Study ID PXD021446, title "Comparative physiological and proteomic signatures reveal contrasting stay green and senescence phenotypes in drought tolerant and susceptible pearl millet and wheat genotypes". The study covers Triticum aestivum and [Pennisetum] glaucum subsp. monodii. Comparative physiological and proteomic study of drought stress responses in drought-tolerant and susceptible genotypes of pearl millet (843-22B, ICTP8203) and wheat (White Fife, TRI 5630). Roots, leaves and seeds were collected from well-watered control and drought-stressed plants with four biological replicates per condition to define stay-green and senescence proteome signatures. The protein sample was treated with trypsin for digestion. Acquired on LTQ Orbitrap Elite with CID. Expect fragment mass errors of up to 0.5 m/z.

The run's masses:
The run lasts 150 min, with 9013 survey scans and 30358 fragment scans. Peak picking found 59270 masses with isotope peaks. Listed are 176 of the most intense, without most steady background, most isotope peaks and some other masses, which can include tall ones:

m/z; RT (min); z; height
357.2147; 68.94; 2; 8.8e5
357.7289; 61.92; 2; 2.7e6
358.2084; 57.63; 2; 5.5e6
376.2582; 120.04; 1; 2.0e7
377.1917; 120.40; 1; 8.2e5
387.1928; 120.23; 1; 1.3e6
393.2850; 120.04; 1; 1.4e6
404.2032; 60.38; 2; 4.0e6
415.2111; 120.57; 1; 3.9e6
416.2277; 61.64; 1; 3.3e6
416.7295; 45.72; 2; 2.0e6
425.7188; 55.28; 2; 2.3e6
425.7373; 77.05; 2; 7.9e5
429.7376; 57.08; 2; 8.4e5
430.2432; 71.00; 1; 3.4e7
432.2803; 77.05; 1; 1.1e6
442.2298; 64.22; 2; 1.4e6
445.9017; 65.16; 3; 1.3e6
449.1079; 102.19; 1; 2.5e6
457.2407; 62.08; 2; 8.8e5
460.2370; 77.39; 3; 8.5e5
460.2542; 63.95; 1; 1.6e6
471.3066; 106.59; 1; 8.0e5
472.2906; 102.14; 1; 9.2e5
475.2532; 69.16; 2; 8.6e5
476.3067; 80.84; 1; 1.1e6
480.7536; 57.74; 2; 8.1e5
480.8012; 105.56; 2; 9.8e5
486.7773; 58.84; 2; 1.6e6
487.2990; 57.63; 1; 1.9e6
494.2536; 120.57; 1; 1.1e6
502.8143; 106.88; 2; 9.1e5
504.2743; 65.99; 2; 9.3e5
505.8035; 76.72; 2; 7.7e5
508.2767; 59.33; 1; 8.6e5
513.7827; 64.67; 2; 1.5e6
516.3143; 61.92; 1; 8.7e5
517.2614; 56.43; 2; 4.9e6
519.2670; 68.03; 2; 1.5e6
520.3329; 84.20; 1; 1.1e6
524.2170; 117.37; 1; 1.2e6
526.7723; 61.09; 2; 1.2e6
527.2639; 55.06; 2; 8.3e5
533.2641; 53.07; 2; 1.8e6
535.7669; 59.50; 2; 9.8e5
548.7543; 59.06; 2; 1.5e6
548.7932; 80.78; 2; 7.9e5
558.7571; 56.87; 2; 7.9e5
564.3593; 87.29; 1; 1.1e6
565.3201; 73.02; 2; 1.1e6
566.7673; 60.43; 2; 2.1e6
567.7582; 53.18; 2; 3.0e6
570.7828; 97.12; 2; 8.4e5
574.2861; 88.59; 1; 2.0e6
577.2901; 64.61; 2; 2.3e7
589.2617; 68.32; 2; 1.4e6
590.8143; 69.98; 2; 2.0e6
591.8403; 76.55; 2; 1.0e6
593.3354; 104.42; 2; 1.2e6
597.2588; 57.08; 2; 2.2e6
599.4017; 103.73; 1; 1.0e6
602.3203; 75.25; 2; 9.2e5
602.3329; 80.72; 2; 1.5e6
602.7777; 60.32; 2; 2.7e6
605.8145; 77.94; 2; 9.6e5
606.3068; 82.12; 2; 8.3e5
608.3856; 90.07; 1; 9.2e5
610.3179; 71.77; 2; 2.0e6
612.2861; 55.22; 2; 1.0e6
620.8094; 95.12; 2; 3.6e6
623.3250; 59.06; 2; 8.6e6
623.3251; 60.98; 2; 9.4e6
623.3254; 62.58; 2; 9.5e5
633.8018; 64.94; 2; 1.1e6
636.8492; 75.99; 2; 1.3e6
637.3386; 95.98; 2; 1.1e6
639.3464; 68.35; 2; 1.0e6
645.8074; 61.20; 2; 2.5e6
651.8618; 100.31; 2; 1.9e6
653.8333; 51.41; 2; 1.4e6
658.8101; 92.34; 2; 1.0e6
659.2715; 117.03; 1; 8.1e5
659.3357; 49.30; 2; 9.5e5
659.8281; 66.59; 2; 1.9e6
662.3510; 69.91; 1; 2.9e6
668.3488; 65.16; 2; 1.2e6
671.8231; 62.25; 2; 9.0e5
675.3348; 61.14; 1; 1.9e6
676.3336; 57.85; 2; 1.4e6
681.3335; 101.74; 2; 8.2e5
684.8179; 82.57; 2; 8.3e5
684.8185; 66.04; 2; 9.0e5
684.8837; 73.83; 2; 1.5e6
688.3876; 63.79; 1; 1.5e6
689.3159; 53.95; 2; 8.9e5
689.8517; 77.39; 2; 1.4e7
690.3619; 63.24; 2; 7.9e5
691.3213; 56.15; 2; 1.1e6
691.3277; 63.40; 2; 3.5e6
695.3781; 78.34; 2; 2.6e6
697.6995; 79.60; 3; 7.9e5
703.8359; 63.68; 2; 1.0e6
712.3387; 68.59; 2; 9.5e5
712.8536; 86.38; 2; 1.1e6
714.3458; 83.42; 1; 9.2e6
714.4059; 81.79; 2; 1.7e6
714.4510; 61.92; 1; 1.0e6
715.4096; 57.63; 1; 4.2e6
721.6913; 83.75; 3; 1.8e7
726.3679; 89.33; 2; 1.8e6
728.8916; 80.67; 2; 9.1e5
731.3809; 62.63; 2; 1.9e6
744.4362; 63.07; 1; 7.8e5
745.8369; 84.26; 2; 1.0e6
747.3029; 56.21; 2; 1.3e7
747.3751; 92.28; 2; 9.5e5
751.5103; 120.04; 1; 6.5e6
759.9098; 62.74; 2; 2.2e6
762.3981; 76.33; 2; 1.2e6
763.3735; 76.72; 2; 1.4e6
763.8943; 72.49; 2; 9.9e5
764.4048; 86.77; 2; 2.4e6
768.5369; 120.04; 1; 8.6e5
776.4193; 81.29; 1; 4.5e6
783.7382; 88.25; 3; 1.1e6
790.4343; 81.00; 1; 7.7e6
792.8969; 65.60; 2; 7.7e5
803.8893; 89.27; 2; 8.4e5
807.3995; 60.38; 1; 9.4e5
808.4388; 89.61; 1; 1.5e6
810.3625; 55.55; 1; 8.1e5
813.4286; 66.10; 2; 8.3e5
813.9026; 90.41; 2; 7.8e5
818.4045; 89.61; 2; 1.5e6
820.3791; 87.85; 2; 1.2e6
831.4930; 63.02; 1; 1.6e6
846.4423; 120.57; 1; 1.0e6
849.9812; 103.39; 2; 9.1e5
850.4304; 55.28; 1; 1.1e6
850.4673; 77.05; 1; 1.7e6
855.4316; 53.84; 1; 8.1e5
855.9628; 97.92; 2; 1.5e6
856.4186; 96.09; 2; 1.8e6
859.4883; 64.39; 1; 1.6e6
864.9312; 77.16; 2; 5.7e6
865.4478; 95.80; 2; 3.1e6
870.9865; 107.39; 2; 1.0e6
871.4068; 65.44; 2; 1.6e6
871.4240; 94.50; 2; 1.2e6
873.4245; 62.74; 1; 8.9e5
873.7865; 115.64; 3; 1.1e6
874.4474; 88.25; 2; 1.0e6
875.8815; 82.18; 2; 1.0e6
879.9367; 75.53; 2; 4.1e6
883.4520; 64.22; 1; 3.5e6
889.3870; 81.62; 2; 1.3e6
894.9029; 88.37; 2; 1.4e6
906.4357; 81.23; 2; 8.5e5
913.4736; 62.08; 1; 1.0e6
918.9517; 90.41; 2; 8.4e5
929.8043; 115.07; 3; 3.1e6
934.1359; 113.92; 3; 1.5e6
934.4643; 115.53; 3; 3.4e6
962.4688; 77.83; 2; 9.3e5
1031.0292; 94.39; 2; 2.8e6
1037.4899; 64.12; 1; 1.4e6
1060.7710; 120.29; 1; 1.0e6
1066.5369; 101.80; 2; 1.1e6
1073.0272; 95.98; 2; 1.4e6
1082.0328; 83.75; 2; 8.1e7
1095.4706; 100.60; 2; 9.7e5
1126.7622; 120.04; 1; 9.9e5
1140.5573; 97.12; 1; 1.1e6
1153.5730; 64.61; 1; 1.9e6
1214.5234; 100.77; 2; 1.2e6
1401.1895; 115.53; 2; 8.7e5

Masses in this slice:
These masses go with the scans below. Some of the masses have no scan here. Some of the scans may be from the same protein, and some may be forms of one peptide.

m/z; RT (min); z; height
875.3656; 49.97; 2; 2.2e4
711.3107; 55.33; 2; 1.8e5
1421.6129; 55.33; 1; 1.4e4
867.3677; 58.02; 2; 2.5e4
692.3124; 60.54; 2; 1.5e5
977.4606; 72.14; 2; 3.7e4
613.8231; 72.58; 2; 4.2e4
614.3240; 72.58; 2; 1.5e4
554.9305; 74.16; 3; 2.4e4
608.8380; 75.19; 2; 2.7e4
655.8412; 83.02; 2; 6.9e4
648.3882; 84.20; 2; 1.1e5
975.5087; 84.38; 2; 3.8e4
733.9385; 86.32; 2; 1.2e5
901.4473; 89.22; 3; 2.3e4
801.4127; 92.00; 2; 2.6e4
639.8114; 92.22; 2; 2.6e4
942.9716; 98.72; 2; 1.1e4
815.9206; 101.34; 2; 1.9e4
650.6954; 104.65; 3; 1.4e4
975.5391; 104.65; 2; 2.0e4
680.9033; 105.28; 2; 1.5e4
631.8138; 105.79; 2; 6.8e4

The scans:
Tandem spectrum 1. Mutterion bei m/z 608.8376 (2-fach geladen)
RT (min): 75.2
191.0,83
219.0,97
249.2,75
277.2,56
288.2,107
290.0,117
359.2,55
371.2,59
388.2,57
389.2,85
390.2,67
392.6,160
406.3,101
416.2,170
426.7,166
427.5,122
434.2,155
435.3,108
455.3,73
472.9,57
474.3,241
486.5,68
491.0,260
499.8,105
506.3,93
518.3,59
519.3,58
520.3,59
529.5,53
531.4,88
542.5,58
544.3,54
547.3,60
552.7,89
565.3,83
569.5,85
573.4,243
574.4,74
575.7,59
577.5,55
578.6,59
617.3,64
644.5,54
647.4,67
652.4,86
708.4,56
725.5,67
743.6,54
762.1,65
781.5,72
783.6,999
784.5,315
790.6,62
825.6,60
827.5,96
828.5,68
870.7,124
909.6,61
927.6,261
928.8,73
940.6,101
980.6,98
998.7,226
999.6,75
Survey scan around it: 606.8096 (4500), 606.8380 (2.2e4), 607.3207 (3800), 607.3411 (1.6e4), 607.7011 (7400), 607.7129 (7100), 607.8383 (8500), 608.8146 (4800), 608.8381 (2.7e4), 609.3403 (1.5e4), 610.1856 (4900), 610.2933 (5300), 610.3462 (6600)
Sequence: AFAGSPIVGEIR
ID confidence: secure
Ions assigned:
288.2  y(2)
474.3  y(4)
573.4  y(5)
783.6  y(7)
392.6  y(7)++
870.7  y(8)
927.6  y(9)
998.7  y(10)
499.8  y(10)++
219.0  b(2)
290.0  b(3)
434.2  b(5)
531.4  b(6)
644.5  b(7)
743.6  b(8)
909.6  y(9)-H2O
980.6  y(10)-H2O
416.2  b(5)-H2O
725.5  b(8)-H2O
406.3  a(5)
574.4  y(5) isotope
784.5  y(7) isotope
928.8  y(9) isotope
999.6  y(10) isotope

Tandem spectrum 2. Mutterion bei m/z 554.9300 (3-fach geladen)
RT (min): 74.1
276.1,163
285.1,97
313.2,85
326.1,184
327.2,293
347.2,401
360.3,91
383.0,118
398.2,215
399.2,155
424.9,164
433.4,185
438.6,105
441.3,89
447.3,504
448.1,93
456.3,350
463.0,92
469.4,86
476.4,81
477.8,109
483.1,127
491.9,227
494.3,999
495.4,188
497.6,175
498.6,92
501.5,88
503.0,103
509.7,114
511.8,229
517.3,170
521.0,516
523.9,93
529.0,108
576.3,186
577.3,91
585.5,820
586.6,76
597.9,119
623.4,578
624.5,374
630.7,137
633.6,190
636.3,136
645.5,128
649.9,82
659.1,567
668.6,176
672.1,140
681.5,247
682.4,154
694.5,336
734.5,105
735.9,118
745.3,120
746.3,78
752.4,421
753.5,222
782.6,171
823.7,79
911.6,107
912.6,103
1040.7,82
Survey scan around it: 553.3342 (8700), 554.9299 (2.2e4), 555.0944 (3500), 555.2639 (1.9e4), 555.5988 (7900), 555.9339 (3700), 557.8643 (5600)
Sequence: FHLPGETEEEFATR
ID confidence: secure
Ions assigned:
276.1  y(2)
347.2  y(3)
494.3  y(4)
623.4  y(5)
752.4  y(6)
441.3  y(7)++
491.9  y(8)++
633.6  y(11)++
398.2  b(3)
681.5  b(6)
911.6  b(8)
456.3  b(8)++
521.0  b(9)++
585.5  b(10)++
659.1  b(11)++
694.5  b(12)++
476.4  y(4)-H2O
734.5  y(6)-H2O
447.3  b(8)-H2O++
753.5  y(6) isotope

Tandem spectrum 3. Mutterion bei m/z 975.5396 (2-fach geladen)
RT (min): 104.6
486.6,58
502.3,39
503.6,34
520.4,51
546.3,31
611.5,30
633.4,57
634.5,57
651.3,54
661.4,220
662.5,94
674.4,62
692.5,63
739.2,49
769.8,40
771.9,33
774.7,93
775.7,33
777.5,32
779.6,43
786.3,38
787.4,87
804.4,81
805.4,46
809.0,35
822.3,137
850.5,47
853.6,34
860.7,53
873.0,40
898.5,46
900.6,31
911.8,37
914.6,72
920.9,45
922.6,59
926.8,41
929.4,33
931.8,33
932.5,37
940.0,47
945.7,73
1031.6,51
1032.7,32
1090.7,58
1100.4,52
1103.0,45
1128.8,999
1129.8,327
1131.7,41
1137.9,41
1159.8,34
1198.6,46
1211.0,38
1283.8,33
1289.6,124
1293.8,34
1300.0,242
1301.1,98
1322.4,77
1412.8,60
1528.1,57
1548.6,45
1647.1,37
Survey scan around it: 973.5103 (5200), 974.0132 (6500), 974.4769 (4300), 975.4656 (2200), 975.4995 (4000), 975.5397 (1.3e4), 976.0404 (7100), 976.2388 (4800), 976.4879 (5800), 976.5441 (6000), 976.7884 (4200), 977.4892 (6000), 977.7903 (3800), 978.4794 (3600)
Sequence: STYADIK[+43.0058]PGSIIPYLLR
ID confidence: probable
Ions assigned:
661.4  y(5)
774.7  y(6)
1031.6  y(9)
1128.8  y(10)
1300.0  y(11)
1412.8  y(12)
651.3  b(6)
822.3  b(7)
1289.6  b(12)
546.3  y(4)-H2O
633.4  b(6)-H2O
804.4  b(7)-H2O
662.5  y(5) isotope
775.7  y(6) isotope
1032.7  y(9) isotope
1129.8  y(10) isotope
1301.1  y(11) isotope

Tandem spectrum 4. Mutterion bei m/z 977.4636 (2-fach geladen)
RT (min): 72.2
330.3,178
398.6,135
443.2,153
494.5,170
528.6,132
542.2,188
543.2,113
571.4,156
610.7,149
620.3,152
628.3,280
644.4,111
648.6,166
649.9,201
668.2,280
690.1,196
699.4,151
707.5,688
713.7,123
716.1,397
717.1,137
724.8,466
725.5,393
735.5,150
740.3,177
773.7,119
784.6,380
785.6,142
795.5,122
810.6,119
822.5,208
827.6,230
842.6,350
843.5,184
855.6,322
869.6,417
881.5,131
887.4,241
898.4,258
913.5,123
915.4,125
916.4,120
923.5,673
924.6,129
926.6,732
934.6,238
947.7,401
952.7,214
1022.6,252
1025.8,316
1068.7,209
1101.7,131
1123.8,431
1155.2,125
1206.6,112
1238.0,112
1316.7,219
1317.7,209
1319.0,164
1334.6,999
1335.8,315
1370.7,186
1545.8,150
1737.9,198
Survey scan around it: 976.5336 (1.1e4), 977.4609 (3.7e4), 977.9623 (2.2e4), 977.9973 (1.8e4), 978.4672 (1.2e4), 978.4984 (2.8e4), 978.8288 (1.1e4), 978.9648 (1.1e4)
Sequence: [+42.0106]-SSSSDNPNTVTDRGLFSK
ID confidence: secure
Ions assigned:
707.5  y(6)
822.5  y(7)
923.5  y(8)
1022.6  y(9)
1123.8  y(10)
1334.6  y(12)
668.2  y(12)++
724.8  y(13)++
1737.9  y(16)
869.6  y(16)++
620.3  b(6)
1316.7  y(12)-H2O
1545.8  y(14)-H2O
699.4  b(7)-H2O
915.4  b(9)-NH3
924.6  y(8) isotope

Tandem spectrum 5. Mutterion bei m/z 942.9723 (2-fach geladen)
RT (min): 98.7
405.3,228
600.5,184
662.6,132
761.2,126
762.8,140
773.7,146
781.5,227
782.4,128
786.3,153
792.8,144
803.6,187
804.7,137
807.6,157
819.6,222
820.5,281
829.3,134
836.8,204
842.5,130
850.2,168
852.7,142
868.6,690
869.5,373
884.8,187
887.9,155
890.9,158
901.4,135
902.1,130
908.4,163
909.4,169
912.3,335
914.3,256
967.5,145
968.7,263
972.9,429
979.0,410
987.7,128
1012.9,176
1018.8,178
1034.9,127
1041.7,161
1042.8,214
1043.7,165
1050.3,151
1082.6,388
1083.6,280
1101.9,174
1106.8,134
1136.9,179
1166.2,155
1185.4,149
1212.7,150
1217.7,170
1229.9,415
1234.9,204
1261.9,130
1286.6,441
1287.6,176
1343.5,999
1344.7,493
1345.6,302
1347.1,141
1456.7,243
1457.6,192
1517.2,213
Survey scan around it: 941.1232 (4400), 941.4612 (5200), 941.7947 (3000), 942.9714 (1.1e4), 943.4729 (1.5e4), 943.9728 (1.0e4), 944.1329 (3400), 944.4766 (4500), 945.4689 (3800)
Sequence: IDTVLGGFDVSNYVTER
ID confidence: secure
Ions assigned:
405.3  y(3)
781.5  y(6)
868.6  y(7)
967.5  y(8)
1082.6  y(9)
1229.9  y(10)
1286.6  y(11)
1343.5  y(12)
1456.7  y(13)
829.3  y(15)++
803.6  b(8)
782.4  y(6) isotope
869.5  y(7) isotope
1083.6  y(9) isotope
1287.6  y(11) isotope
1457.6  y(13) isotope

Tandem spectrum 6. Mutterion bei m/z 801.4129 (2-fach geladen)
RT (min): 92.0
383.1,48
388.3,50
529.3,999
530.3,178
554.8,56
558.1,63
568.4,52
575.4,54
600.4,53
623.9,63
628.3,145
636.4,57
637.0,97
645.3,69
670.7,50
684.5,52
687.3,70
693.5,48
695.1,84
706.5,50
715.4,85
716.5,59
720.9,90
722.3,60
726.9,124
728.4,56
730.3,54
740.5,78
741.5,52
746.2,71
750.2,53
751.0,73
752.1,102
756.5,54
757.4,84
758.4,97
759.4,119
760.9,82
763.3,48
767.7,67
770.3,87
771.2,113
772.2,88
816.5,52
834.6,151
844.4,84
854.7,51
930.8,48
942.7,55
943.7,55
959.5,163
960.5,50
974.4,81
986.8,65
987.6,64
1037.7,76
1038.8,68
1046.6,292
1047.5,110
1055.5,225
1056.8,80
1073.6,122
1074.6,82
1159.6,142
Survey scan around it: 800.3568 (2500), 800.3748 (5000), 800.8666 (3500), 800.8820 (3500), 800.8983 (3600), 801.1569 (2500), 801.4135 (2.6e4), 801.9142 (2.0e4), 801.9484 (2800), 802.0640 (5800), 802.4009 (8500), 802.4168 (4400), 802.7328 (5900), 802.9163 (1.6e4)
Sequence: LESILSDESVPWAR
ID confidence: secure
Ions assigned:
529.3  y(4)
628.3  y(5)
715.4  y(6)
844.4  y(7)
959.5  y(8)
1046.6  y(9)
1159.6  y(10)
637.0  y(11)++
758.4  b(7)
974.4  b(9)
1073.6  b(10)
740.5  b(7)-H2O
1055.5  b(10)-H2O
530.3  y(4) isotope
960.5  y(8) isotope
1047.5  y(9) isotope
1074.6  b(10) isotope

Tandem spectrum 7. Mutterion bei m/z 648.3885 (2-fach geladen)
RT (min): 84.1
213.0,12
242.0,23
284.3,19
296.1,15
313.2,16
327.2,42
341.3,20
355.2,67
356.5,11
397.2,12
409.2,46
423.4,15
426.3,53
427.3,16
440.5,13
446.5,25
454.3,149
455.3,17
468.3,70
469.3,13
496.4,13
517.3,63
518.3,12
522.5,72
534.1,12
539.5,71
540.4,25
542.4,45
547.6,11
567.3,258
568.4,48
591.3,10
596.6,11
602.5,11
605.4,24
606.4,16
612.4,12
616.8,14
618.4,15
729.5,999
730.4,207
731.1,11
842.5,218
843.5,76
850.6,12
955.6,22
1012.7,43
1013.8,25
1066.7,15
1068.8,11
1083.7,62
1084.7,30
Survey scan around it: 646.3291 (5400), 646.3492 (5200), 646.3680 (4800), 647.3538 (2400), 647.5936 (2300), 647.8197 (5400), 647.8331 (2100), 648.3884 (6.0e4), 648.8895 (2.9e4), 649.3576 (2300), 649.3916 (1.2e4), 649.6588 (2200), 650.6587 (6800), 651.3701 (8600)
Sequence: LVAGLIPDAGTIR
ID confidence: secure
Ions assigned:
446.5  y(4)
517.3  y(5)
729.5  y(7)
842.5  y(8)
955.6  y(9)
1012.7  y(10)
1083.7  y(11)
542.4  y(11)++
454.3  b(5)
567.3  b(6)
426.3  a(5)
539.5  a(6)
455.3  b(5) isotope
518.3  y(5) isotope
568.4  b(6) isotope
730.4  y(7) isotope
843.5  y(8) isotope
1013.8  y(10) isotope
1084.7  y(11) isotope

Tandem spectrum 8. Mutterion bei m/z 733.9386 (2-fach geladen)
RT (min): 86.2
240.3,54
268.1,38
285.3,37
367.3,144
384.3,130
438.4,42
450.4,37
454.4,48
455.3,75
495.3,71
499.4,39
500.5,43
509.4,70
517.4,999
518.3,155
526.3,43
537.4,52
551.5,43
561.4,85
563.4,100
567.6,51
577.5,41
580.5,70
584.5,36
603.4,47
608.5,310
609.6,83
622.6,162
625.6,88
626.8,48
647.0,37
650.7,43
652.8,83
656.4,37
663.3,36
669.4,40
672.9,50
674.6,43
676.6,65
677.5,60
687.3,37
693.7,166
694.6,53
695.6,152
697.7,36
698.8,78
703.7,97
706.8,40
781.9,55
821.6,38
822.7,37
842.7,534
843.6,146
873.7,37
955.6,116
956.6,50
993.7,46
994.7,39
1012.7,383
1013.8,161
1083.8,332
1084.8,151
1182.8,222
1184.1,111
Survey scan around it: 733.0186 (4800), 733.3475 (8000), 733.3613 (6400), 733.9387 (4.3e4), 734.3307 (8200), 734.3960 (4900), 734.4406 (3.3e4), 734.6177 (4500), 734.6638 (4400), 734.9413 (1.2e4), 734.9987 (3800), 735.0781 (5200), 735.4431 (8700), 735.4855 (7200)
Against scan 7, this peptide measures about 171.10 Da heavier. Recurring here: scan 7's y(5), y(8), y(9), y(10) and y(11). Shifted by that mass: scan 7's b(5) to 625.6 (b(6) here).
Sequence: [+43.0058]-KLVAGLIPDAGTIR
ID confidence: uncertain
Also possible: K[+43.0058]LVAGLIPDAGTIR (outside chance)
Ions assigned (top candidate):
517.4  y(5)
842.7  y(8)
955.6  y(9)
1012.7  y(10)
1083.8  y(11)
1182.8  y(12)
285.3  b(2)
384.3  b(3)
455.3  b(4)
625.6  b(6)
499.4  y(5)-H2O
500.5  y(5)-NH3
367.3  b(3)-NH3
438.4  b(4)-NH3
495.3  b(5)-NH3
608.5  b(6)-NH3
518.3  y(5) isotope
609.6  b(6)-NH3 isotope
626.8  b(6) isotope
843.6  y(8) isotope
956.6  y(9) isotope
1013.8  y(10) isotope
1084.8  y(11) isotope

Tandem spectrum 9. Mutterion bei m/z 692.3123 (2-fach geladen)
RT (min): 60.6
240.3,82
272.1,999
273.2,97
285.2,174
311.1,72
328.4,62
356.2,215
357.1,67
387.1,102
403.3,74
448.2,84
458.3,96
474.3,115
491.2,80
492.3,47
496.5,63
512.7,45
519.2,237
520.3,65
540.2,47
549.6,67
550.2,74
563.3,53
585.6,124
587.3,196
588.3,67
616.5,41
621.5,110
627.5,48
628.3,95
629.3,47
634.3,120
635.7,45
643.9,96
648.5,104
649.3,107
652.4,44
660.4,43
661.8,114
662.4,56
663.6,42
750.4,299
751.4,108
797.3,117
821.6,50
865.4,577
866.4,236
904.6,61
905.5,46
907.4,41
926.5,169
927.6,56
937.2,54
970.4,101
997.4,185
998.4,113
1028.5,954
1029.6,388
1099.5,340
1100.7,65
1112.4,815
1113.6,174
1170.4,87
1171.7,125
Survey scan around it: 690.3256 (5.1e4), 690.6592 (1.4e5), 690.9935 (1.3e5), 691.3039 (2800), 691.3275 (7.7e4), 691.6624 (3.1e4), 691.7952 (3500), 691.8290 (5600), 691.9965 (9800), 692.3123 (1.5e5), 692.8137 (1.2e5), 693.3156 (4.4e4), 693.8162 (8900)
Sequence: AAAAAYDYEADPR
ID confidence: secure
Ions assigned:
272.1  y(2)
387.1  y(3)
458.3  y(4)
587.3  y(5)
750.4  y(6)
865.4  y(7)
1028.5  y(8)
1099.5  y(9)
550.2  y(9)++
1170.4  y(10)
621.5  y(11)++
285.2  b(4)
356.2  b(5)
519.2  b(6)
634.3  b(7)
797.3  b(8)
926.5  b(9)
997.4  b(10)
1112.4  b(11)
357.1  b(5) isotope
520.3  b(6) isotope
588.3  y(5) isotope
751.4  y(6) isotope
866.4  y(7) isotope
927.6  b(9) isotope
998.4  b(10) isotope
1029.6  y(8) isotope
1100.7  y(9) isotope
1113.6  b(11) isotope

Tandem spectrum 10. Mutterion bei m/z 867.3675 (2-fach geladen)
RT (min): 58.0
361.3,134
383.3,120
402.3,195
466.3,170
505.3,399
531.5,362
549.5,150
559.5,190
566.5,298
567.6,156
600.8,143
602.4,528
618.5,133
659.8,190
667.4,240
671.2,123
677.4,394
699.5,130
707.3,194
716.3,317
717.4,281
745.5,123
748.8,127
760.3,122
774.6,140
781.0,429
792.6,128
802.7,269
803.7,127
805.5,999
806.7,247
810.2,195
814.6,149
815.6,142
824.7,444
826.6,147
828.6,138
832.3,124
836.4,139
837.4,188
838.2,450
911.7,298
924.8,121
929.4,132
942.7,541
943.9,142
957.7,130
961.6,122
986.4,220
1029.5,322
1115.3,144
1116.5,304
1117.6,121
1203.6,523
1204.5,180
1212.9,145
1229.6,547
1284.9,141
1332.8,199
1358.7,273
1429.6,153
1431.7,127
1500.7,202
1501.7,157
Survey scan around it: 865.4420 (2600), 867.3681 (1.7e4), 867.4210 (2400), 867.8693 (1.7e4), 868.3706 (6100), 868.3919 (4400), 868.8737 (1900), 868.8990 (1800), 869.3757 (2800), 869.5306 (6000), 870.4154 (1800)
Sequence: [+42.0106]-MEVESSSHGAGDEAASK
ID confidence: secure
Ions assigned:
505.3  y(5)
677.4  y(7)
805.5  y(9)
942.7  y(10)
1029.5  y(11)
1116.5  y(12)
1203.6  y(13)
602.4  y(13)++
1332.8  y(14)
1431.7  y(15)
716.3  y(15)++
781.0  y(16)++
402.3  b(3)
531.5  b(4)
618.5  b(5)
792.6  b(7)
929.4  b(8)
986.4  b(9)
1229.6  b(12)
1358.7  b(13)
1429.6  b(14)
1500.7  b(15)
774.6  b(7)-H2O
806.7  y(9) isotope
943.9  y(10) isotope
1117.6  y(12) isotope
1204.5  y(13) isotope
1501.7  b(15) isotope

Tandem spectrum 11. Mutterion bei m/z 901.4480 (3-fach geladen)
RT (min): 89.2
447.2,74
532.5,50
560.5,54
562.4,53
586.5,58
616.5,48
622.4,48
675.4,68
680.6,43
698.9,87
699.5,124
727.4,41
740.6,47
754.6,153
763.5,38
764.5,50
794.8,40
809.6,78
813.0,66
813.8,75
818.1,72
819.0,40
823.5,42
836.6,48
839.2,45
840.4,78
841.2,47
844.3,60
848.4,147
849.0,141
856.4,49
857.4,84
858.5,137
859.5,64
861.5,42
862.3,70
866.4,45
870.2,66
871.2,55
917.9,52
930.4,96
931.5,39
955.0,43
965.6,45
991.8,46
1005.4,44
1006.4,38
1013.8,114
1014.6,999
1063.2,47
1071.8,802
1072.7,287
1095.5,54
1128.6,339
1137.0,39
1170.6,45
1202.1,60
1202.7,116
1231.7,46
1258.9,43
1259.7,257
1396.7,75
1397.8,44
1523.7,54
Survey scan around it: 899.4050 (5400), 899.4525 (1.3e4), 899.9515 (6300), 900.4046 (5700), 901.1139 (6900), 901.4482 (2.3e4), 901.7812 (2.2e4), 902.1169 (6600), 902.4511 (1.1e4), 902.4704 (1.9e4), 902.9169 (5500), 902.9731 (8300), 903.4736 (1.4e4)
Sequence: AIDFIDPAYAVEPEPSQFHSN[+0.9840]VVR
ID confidence: uncertain
Also possible: AIDFIDPAYAVEPEPSQ[+0.9840]FHSNVVR (outside chance); AIDFIDPAYAVEPEPSQFHSNVVR isolated at M+1 (outside chance)
Ions assigned (top candidate):
699.5  y(12)++
849.0  y(15)++
930.4  y(16)++
1014.6  y(18)++
1071.8  y(19)++
1128.6  y(20)++
1202.1  y(21)++
1259.7  y(22)++
447.2  b(4)
675.4  b(6)
858.5  b(16)++

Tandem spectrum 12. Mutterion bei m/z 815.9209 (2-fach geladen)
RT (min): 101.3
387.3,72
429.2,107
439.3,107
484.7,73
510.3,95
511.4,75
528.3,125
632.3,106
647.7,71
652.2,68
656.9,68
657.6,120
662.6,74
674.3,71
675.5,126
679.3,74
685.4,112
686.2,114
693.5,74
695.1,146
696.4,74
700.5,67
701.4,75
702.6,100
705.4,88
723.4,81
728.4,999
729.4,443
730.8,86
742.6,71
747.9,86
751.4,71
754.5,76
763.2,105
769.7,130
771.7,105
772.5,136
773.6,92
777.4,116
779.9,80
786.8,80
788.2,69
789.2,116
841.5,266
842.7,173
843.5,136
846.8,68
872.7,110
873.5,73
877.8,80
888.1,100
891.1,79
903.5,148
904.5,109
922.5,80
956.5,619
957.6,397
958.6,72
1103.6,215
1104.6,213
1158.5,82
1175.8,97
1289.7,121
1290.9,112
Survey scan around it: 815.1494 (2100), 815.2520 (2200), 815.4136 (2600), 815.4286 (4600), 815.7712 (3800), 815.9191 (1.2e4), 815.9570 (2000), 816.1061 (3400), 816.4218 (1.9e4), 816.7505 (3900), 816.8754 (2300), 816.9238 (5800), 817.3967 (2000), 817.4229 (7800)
Sequence: ELVDAFDLPDEVIR
ID confidence: secure
Ions assigned:
387.3  y(3)
728.4  y(6)
841.5  y(7)
956.5  y(8)
1103.6  y(9)
1289.7  y(11)
695.1  y(12)++
751.4  y(13)++
528.3  b(5)
903.5  b(8)
439.3  b(4)-H2O
510.3  b(5)-H2O
772.5  b(7)-H2O
429.2  a(4)
729.4  y(6) isotope
842.7  y(7) isotope
904.5  b(8) isotope
957.6  y(8) isotope
1290.9  y(11) isotope

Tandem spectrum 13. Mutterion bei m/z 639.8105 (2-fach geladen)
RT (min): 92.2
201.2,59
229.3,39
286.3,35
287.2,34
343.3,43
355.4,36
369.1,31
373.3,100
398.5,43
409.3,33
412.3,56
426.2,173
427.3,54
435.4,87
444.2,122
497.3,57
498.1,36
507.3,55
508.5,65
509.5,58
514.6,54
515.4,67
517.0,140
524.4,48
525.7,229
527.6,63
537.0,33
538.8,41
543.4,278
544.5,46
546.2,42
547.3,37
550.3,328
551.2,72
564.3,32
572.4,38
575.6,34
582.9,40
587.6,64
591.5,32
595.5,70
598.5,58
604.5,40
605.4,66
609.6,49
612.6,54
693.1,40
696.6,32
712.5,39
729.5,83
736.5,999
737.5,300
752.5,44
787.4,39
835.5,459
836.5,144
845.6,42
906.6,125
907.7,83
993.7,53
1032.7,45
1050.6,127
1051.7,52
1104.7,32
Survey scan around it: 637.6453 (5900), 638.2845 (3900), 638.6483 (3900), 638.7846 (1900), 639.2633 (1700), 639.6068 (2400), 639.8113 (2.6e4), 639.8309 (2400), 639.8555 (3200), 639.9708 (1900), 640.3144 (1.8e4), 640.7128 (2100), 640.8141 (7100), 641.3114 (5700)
Sequence: DLGSAVWDM[+15.9949]IR
ID confidence: secure
Ions assigned:
435.4  y(3)
550.3  y(4)
736.5  y(5)
835.5  y(6)
906.6  y(7)
993.7  y(8)
1050.6  y(9)
229.3  b(2)
286.3  b(3)
373.3  b(4)
444.2  b(5)
543.4  b(6)
729.5  b(7)
1104.7  b(10)
517.0  y(9)-H2O++
426.2  b(5)-H2O
201.2  a(2)
515.4  a(6)
427.3  b(5)-H2O isotope
544.5  b(6) isotope
551.2  y(4) isotope
737.5  y(5) isotope
836.5  y(6) isotope
907.7  y(7) isotope
1051.7  y(9) isotope

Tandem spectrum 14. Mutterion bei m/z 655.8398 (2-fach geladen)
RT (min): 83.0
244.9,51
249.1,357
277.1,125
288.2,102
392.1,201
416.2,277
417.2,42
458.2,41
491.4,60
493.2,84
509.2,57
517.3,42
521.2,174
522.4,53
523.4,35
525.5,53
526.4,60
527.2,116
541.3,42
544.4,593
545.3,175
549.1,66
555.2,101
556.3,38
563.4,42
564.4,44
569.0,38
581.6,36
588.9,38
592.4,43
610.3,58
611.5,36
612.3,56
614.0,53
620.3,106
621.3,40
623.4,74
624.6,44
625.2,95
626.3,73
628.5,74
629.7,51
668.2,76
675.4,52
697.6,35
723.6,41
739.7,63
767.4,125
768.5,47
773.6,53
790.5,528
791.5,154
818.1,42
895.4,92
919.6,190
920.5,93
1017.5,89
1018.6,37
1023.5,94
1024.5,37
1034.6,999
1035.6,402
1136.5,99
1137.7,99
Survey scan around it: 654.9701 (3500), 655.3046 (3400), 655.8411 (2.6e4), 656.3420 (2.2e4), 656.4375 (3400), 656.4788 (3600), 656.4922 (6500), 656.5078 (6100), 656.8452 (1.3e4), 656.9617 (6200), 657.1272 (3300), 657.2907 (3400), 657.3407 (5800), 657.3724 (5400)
Sequence: YIDEFVQQLR
ID confidence: secure
Ions assigned:
288.2  y(2)
416.2  y(3)
544.4  y(4)
790.5  y(6)
919.6  y(7)
1034.6  y(8)
277.1  b(2)
392.1  b(3)
521.2  b(4)
668.2  b(5)
767.4  b(6)
895.4  b(7)
1023.5  b(8)
1136.5  b(9)
526.4  y(4)-H2O
527.2  y(4)-NH3
1017.5  y(8)-NH3
249.1  a(2)
493.2  a(4)
417.2  y(3) isotope
522.4  b(4) isotope
545.3  y(4) isotope
768.5  b(6) isotope
791.5  y(6) isotope
920.5  y(7) isotope
1018.6  y(8)-NH3 isotope
1024.5  b(8) isotope
1035.6  y(8) isotope

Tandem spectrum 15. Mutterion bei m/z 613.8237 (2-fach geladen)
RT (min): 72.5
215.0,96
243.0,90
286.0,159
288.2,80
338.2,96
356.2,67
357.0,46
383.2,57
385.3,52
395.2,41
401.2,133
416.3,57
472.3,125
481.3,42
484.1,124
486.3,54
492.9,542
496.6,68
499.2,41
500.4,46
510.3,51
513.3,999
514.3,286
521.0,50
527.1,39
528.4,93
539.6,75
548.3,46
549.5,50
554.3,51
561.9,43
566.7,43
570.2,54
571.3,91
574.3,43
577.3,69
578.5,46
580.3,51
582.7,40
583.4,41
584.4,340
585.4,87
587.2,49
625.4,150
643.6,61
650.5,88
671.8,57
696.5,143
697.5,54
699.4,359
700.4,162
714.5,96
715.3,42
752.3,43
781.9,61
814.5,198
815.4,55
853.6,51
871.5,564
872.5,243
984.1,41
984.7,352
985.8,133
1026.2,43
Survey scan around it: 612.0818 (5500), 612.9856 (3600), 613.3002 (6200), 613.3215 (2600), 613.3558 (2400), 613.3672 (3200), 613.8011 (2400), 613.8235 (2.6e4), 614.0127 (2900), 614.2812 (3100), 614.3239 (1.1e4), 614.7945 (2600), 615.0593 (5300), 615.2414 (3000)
Sequence: EILGDDAPQLR
ID confidence: secure
Ions assigned:
288.2  y(2)
416.3  y(3)
513.3  y(4)
584.4  y(5)
699.4  y(6)
814.5  y(7)
871.5  y(8)
984.7  y(9)
492.9  y(9)++
549.5  y(10)++
356.2  b(3)
528.4  b(5)
714.5  b(7)
853.6  y(8)-H2O
484.1  y(9)-H2O++
338.2  b(3)-H2O
510.3  b(5)-H2O
625.4  b(6)-H2O
696.5  b(7)-H2O
385.3  a(4)
500.4  a(5)
514.3  y(4) isotope
585.4  y(5) isotope
697.5  b(7)-H2O isotope
700.4  y(6) isotope
715.3  b(7) isotope
815.4  y(7) isotope
872.5  y(8) isotope
985.8  y(9) isotope

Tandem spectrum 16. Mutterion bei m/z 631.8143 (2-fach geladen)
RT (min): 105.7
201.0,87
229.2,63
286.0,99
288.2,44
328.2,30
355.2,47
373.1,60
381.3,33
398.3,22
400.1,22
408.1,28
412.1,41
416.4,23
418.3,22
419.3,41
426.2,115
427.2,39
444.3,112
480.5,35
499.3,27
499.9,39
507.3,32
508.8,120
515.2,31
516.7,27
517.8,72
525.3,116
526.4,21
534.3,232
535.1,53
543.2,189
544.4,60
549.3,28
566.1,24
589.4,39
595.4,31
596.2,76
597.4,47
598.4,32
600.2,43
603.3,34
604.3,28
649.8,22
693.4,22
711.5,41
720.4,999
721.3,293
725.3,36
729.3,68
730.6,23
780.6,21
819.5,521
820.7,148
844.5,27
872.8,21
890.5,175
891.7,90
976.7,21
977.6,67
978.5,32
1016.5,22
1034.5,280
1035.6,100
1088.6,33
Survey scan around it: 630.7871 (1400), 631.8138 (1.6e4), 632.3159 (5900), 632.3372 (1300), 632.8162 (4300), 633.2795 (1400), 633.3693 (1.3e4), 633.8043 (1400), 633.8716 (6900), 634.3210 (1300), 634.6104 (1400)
Relative to scan 13, the neutral mass is about 15.99 Da lighter. The peaks in common include scan 13's b(2), b(3), b(4), b(5), b(6) and b(7). Shifted by that mass: that scan's b(10) to 1088.6, y(3) to 419.3, y(4) to 534.3, y(5) to 720.4, y(6) to 819.5.
Sequence: DLGSAVWDMIR
ID confidence: secure
Ions assigned:
288.2  y(2)
419.3  y(3)
534.3  y(4)
720.4  y(5)
819.5  y(6)
890.5  y(7)
977.6  y(8)
1034.5  y(9)
229.2  b(2)
286.0  b(3)
373.1  b(4)
444.3  b(5)
543.2  b(6)
729.3  b(7)
844.5  b(8)
1088.6  b(10)
1016.5  y(9)-H2O
508.8  y(9)-H2O++
355.2  b(4)-H2O
426.2  b(5)-H2O
525.3  b(6)-H2O
711.5  b(7)-H2O
201.0  a(2)
427.2  b(5)-H2O isotope
526.4  b(6)-H2O isotope
535.1  y(4) isotope
544.4  b(6) isotope
721.3  y(5) isotope
891.7  y(7) isotope
978.5  y(8) isotope
1035.6  y(9) isotope

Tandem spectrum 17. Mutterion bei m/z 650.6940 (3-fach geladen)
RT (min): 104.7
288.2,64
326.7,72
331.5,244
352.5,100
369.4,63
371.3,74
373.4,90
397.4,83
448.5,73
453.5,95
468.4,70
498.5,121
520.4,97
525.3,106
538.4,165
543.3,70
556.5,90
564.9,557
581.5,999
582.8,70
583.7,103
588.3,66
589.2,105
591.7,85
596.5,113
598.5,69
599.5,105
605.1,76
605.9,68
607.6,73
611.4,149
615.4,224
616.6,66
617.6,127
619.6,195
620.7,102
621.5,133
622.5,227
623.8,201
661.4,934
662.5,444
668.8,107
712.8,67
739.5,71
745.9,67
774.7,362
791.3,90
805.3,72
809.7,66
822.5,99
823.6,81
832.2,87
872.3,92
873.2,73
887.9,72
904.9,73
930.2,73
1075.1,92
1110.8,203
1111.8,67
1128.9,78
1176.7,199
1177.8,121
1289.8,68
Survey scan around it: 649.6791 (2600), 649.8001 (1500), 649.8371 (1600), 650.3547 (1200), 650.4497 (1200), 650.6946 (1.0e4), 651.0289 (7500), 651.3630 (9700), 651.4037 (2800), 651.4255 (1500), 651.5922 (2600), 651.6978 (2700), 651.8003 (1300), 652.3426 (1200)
Sequence: STYADIK[+43.0058]PGSIIPYLLR
ID confidence: uncertain
Ions assigned:
288.2  y(2)
661.4  y(5)
331.5  y(5)++
774.7  y(6)
1128.9  y(10)
564.9  y(10)++
588.3  y(15)+++
538.4  b(5)
822.5  b(7)
1176.7  b(11)
589.2  b(11)++
1289.8  b(12)
832.2  b(15)++
791.3  y(14)-H2O++
520.4  b(5)-H2O
662.5  y(5) isotope
1177.8  b(11) isotope

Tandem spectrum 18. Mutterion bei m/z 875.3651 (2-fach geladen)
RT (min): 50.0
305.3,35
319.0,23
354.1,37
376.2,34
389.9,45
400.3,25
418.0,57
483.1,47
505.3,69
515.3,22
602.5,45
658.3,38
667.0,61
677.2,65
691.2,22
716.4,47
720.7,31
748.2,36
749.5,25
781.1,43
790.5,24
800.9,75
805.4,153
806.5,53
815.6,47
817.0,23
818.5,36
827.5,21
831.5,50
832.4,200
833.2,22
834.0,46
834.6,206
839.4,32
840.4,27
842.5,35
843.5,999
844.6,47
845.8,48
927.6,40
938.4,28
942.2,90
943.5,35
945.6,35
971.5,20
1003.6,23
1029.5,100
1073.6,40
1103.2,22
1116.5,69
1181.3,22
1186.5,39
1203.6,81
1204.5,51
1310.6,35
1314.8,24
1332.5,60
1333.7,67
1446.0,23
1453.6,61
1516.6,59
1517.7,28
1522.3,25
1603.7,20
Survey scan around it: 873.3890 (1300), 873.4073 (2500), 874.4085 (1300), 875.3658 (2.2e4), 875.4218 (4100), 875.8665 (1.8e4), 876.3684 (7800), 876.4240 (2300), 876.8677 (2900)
Against scan 10, the neutral mass is about 16.00 Da heavier. The peaks in common include that scan's y(7), y(9), y(10), y(11), y(12), y(13), y(14) and y(15)++. Moved by the same mass: that scan's b(3) to 418.0, b(15) to 1516.6.
Sequence: [+42.0106]-M[+15.9949]EVESSSHGAGDEAASK
ID confidence: secure
Ions assigned:
305.3  y(3)
376.2  y(4)
505.3  y(5)
677.2  y(7)
748.2  y(8)
805.4  y(9)
942.2  y(10)
1029.5  y(11)
515.3  y(11)++
1116.5  y(12)
1203.6  y(13)
1332.5  y(14)
716.4  y(15)++
319.0  b(2)
418.0  b(3)
1073.6  b(10)
1516.6  b(15)
1603.7  b(16)
1186.5  y(13)-NH3
400.3  b(3)-H2O
790.5  b(7)-H2O
806.5  y(9) isotope
1204.5  y(13) isotope
1517.7  b(15) isotope

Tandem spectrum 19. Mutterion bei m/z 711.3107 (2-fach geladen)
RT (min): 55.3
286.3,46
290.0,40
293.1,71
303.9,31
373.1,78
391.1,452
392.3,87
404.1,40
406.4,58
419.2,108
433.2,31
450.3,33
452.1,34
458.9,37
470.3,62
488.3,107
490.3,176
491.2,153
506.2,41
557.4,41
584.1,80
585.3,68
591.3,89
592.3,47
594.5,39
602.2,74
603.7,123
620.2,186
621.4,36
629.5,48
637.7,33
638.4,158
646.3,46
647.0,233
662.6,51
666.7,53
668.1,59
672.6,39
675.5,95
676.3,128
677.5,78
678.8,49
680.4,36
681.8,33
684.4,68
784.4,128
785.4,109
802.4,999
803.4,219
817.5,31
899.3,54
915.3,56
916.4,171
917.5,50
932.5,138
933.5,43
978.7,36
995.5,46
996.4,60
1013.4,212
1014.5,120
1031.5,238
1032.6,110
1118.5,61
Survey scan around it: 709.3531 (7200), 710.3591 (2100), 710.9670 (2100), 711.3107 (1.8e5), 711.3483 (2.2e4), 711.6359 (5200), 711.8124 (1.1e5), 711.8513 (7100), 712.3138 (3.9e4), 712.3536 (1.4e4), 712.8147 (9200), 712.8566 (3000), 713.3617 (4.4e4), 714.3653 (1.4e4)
Compared with scan 4, the neutral mass is about 532.31 Da lighter. Recurring here: scan 4's b(6). Moved by the same mass, divided by the ion's charge: scan 4's y(7) to 290.0 (y(2) here), y(9) to 490.3 (y(4) here), y(10) to 591.3 (y(5) here), y(12) to 802.4 (y(7) here), y(13)++ to 458.9 (y(8)++ here).
Sequence: [+42.0106]-SSSSDNPNTVTDR
ID confidence: secure
Ions assigned:
290.0  y(2)
490.3  y(4)
591.3  y(5)
802.4  y(7)
916.4  y(8)
458.9  y(8)++
1118.5  y(10)
647.0  y(12)++
506.2  b(5)
620.2  b(6)
932.5  b(9)
784.4  y(7)-H2O
488.3  b(5)-H2O
602.2  b(6)-H2O
915.3  b(9)-NH3
391.1  y(3) or b(4)
1013.4  b(10)-H2O or y(9)-H2O
1031.5  y(9) or b(10)
621.4  b(6) isotope
803.4  y(7) isotope
917.5  y(8) isotope
933.5  b(9) isotope

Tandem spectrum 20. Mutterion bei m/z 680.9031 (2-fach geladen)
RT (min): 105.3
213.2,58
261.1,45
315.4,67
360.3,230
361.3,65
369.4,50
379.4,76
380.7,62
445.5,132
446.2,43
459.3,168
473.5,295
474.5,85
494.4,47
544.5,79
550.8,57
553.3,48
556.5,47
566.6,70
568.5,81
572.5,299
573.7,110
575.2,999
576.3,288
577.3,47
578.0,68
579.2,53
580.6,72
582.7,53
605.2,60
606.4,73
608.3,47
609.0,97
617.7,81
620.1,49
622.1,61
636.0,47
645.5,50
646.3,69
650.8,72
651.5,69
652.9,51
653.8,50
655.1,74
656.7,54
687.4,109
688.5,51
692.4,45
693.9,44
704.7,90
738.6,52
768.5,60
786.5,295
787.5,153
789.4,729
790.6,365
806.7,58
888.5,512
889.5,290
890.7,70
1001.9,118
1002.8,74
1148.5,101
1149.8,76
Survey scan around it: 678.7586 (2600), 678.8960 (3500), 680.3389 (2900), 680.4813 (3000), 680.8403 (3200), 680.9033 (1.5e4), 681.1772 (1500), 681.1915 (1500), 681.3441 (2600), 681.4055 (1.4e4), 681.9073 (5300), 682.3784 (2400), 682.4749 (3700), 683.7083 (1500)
Sequence: VIFLVDVPVFGR
ID confidence: secure
Ions assigned:
379.4  y(3)
575.2  y(5)
789.4  y(7)
888.5  y(8)
1001.9  y(9)
1148.5  y(10)
213.2  b(2)
360.3  b(3)
473.5  b(4)
572.5  b(5)
687.4  b(6)
786.5  b(7)
768.5  b(7)-H2O
544.5  a(5)
474.5  b(4) isotope
576.3  y(5) isotope
688.5  b(6) isotope
787.5  b(7) isotope
790.6  y(7) isotope
889.5  y(8) isotope
1002.8  y(9) isotope

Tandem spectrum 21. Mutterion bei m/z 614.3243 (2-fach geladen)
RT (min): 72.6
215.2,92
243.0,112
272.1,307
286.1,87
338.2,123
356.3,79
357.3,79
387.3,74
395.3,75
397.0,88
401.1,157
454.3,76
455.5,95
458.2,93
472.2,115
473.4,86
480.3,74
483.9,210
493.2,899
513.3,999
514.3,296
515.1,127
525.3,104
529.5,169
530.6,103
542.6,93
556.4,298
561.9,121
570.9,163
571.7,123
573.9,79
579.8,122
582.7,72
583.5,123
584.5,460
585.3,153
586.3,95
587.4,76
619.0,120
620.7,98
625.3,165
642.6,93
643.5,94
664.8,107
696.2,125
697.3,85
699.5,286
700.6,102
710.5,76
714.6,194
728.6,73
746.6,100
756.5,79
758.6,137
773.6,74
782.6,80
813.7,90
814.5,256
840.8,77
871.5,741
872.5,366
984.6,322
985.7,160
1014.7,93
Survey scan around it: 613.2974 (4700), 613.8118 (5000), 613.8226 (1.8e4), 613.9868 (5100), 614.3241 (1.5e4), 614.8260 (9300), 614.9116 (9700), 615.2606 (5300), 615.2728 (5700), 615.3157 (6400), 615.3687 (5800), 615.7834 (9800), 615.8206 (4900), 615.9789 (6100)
Sequence: EILGDDAPQLR isolated at M+1
ID confidence: secure
Ions assigned:
513.3  y(4)
584.5  y(5)
699.5  y(6)
814.5  y(7)
871.5  y(8)
984.6  y(9)
493.2  y(9)++
356.3  b(3)
643.5  b(6)
395.3  b(4)-H2O
625.3  b(6)-H2O
215.2  a(2)
514.3  y(4) isotope
585.3  y(5) isotope
700.6  y(6) isotope
872.5  y(8) isotope
985.7  y(9) isotope

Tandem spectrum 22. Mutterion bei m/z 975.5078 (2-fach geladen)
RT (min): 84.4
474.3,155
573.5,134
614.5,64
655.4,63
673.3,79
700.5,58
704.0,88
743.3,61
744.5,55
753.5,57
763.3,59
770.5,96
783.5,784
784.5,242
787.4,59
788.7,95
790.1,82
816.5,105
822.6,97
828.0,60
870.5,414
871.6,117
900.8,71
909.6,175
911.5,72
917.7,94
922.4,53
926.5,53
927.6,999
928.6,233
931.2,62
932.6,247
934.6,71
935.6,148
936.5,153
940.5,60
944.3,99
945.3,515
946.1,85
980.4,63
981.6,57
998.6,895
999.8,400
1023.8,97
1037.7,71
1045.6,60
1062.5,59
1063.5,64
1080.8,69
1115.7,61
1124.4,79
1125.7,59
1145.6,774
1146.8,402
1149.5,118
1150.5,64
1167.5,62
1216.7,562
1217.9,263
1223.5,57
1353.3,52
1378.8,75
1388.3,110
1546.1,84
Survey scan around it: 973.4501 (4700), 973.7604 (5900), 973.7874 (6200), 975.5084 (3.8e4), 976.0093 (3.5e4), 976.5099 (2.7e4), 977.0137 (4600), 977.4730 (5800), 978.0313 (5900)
Compared with scan 1, this peptide measures about 733.34 Da heavier. Recurring here: that scan's y(4), y(7), y(8), y(9) and y(10). Moved by the same mass: scan 1's b(5) to 1167.5 (b(11) here).
Sequence: FQEGTK[+43.0058]AFAGSPIVGEIR
ID confidence: favoured
Also possible: [+43.0058]-FQEGTKAFAGSPIVGEIR (outside chance)
Ions assigned (top candidate):
474.3  y(4)
783.5  y(7)
870.5  y(8)
927.6  y(9)
998.6  y(10)
1145.6  y(11)
1216.7  y(12)
1167.5  b(11)
909.6  y(9)-H2O
787.4  b(7)-H2O
934.6  b(8)-H2O
1062.5  b(10)-H2O
1063.5  b(10)-NH3
1149.5  b(11)-H2O
573.5  y(5) or y(11)++
784.5  y(7) isotope
871.6  y(8) isotope
928.6  y(9) isotope
999.8  y(10) isotope

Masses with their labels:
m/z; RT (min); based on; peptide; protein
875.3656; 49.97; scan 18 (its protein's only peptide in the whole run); [+42.0106]-M[+15.9949]EVESSSHGAGDEAASK; High-affinity nitrate transporter (A0A3B6Q9B3) (rests on one peptide)
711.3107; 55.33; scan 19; [+42.0106]-SSSSDNPNTVTDR; Water stress and hypersensitive response domain-containing protein (A0A3B6LY08)
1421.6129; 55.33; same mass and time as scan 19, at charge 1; [+42.0106]-SSSSDNPNTVTDR; Water stress and hypersensitive response domain-containing protein (A0A3B6LY08)
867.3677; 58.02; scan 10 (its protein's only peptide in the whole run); [+42.0106]-MEVESSSHGAGDEAASK; High-affinity nitrate transporter (A0A3B6Q9B3) (rests on one peptide)
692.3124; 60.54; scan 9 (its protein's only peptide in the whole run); AAAAAYDYEADPR; Uncharacterized protein (A0A3B6A2B1) (rests on one peptide)
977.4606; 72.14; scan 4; [+42.0106]-SSSSDNPNTVTDRGLFSK; Water stress and hypersensitive response domain-containing protein (A0A3B6LY08)
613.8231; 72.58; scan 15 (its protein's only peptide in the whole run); EILGDDAPQLR; Arf-GAP domain-containing protein (A0A9R1I834) (rests on one peptide)
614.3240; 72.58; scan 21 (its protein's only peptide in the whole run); EILGDDAPQLR isolated at M+1; Arf-GAP domain-containing protein (A0A9R1I834) (rests on one peptide)
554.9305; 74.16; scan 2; FHLPGETEEEFATR; TaSAG1
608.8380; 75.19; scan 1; AFAGSPIVGEIR; TaSAG1
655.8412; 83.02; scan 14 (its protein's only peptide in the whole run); YIDEFVQQLR; Glycosyltransferase (A0A9R1DAR8) (rests on one peptide)
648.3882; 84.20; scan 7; LVAGLIPDAGTIR; Water stress and hypersensitive response domain-containing protein (A0A3B6LY08)
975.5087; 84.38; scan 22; FQEGTK[+43.0058]AFAGSPIVGEIR (site uncertain); TaSAG1
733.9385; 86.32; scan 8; [+43.0058]-KLVAGLIPDAGTIR (site uncertain); Water stress and hypersensitive response domain-containing protein (A0A3B6LY08)
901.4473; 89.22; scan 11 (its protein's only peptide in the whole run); AIDFIDPAYAVEPEPSQFHSN[+0.9840]VVR (uncertain); Prolyl endopeptidase (A0A9R1NFM8) (rests on one peptide)
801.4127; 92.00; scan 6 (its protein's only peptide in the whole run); LESILSDESVPWAR; Protein DETOXIFICATION (A0A9R1H6T2) (rests on one peptide)
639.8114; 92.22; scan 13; DLGSAVWDM[+15.9949]IR; Water stress and hypersensitive response domain-containing protein (A0A3B6LY08)
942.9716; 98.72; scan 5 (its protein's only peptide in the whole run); IDTVLGGFDVSNYVTER; Prolyl endopeptidase (A0A9R1NFM8) (rests on one peptide)
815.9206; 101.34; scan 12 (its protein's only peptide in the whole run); ELVDAFDLPDEVIR; Acyl-coenzyme A oxidase (A0A9R1NBX9) (rests on one peptide)
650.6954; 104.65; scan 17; STYADIK[+43.0058]PGSIIPYLLR (only a guess); Water stress and hypersensitive response domain-containing protein (A0A3B6LY08), if the peptide is right
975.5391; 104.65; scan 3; STYADIK[+43.0058]PGSIIPYLLR; Water stress and hypersensitive response domain-containing protein (A0A3B6LY08)
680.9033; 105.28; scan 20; VIFLVDVPVFGR; a variant or close relative of Water stress and hypersensitive response domain-containing protein (A0A3B6LY08)
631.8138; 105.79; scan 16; DLGSAVWDMIR; Water stress and hypersensitive response domain-containing protein (A0A3B6LY08)

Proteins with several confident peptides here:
- Scans 1, 2 and 22: 3 peptides of 4-aminobutyrate--pyruvate transaminase (TaSAG1, D2KZ08, Triticum aestivum). These scans cover residues 238-251 and 407-424 of its 511 residues.
- Scans 3, 4, 7, 8, 13, 16, 19 and 20: 7 peptides of Water stress and hypersensitive response domain-containing protein (A0A3B6LY08, Triticum aestivum) or of its close relatives. Scan 17 may belong here too.
- Scans 5 and 11: 2 peptides of Prolyl endopeptidase (CFC21_111986, A0A9R1NFM8, Triticum aestivum). These scans cover residues 433-456 and 483-499 of its 769 residues.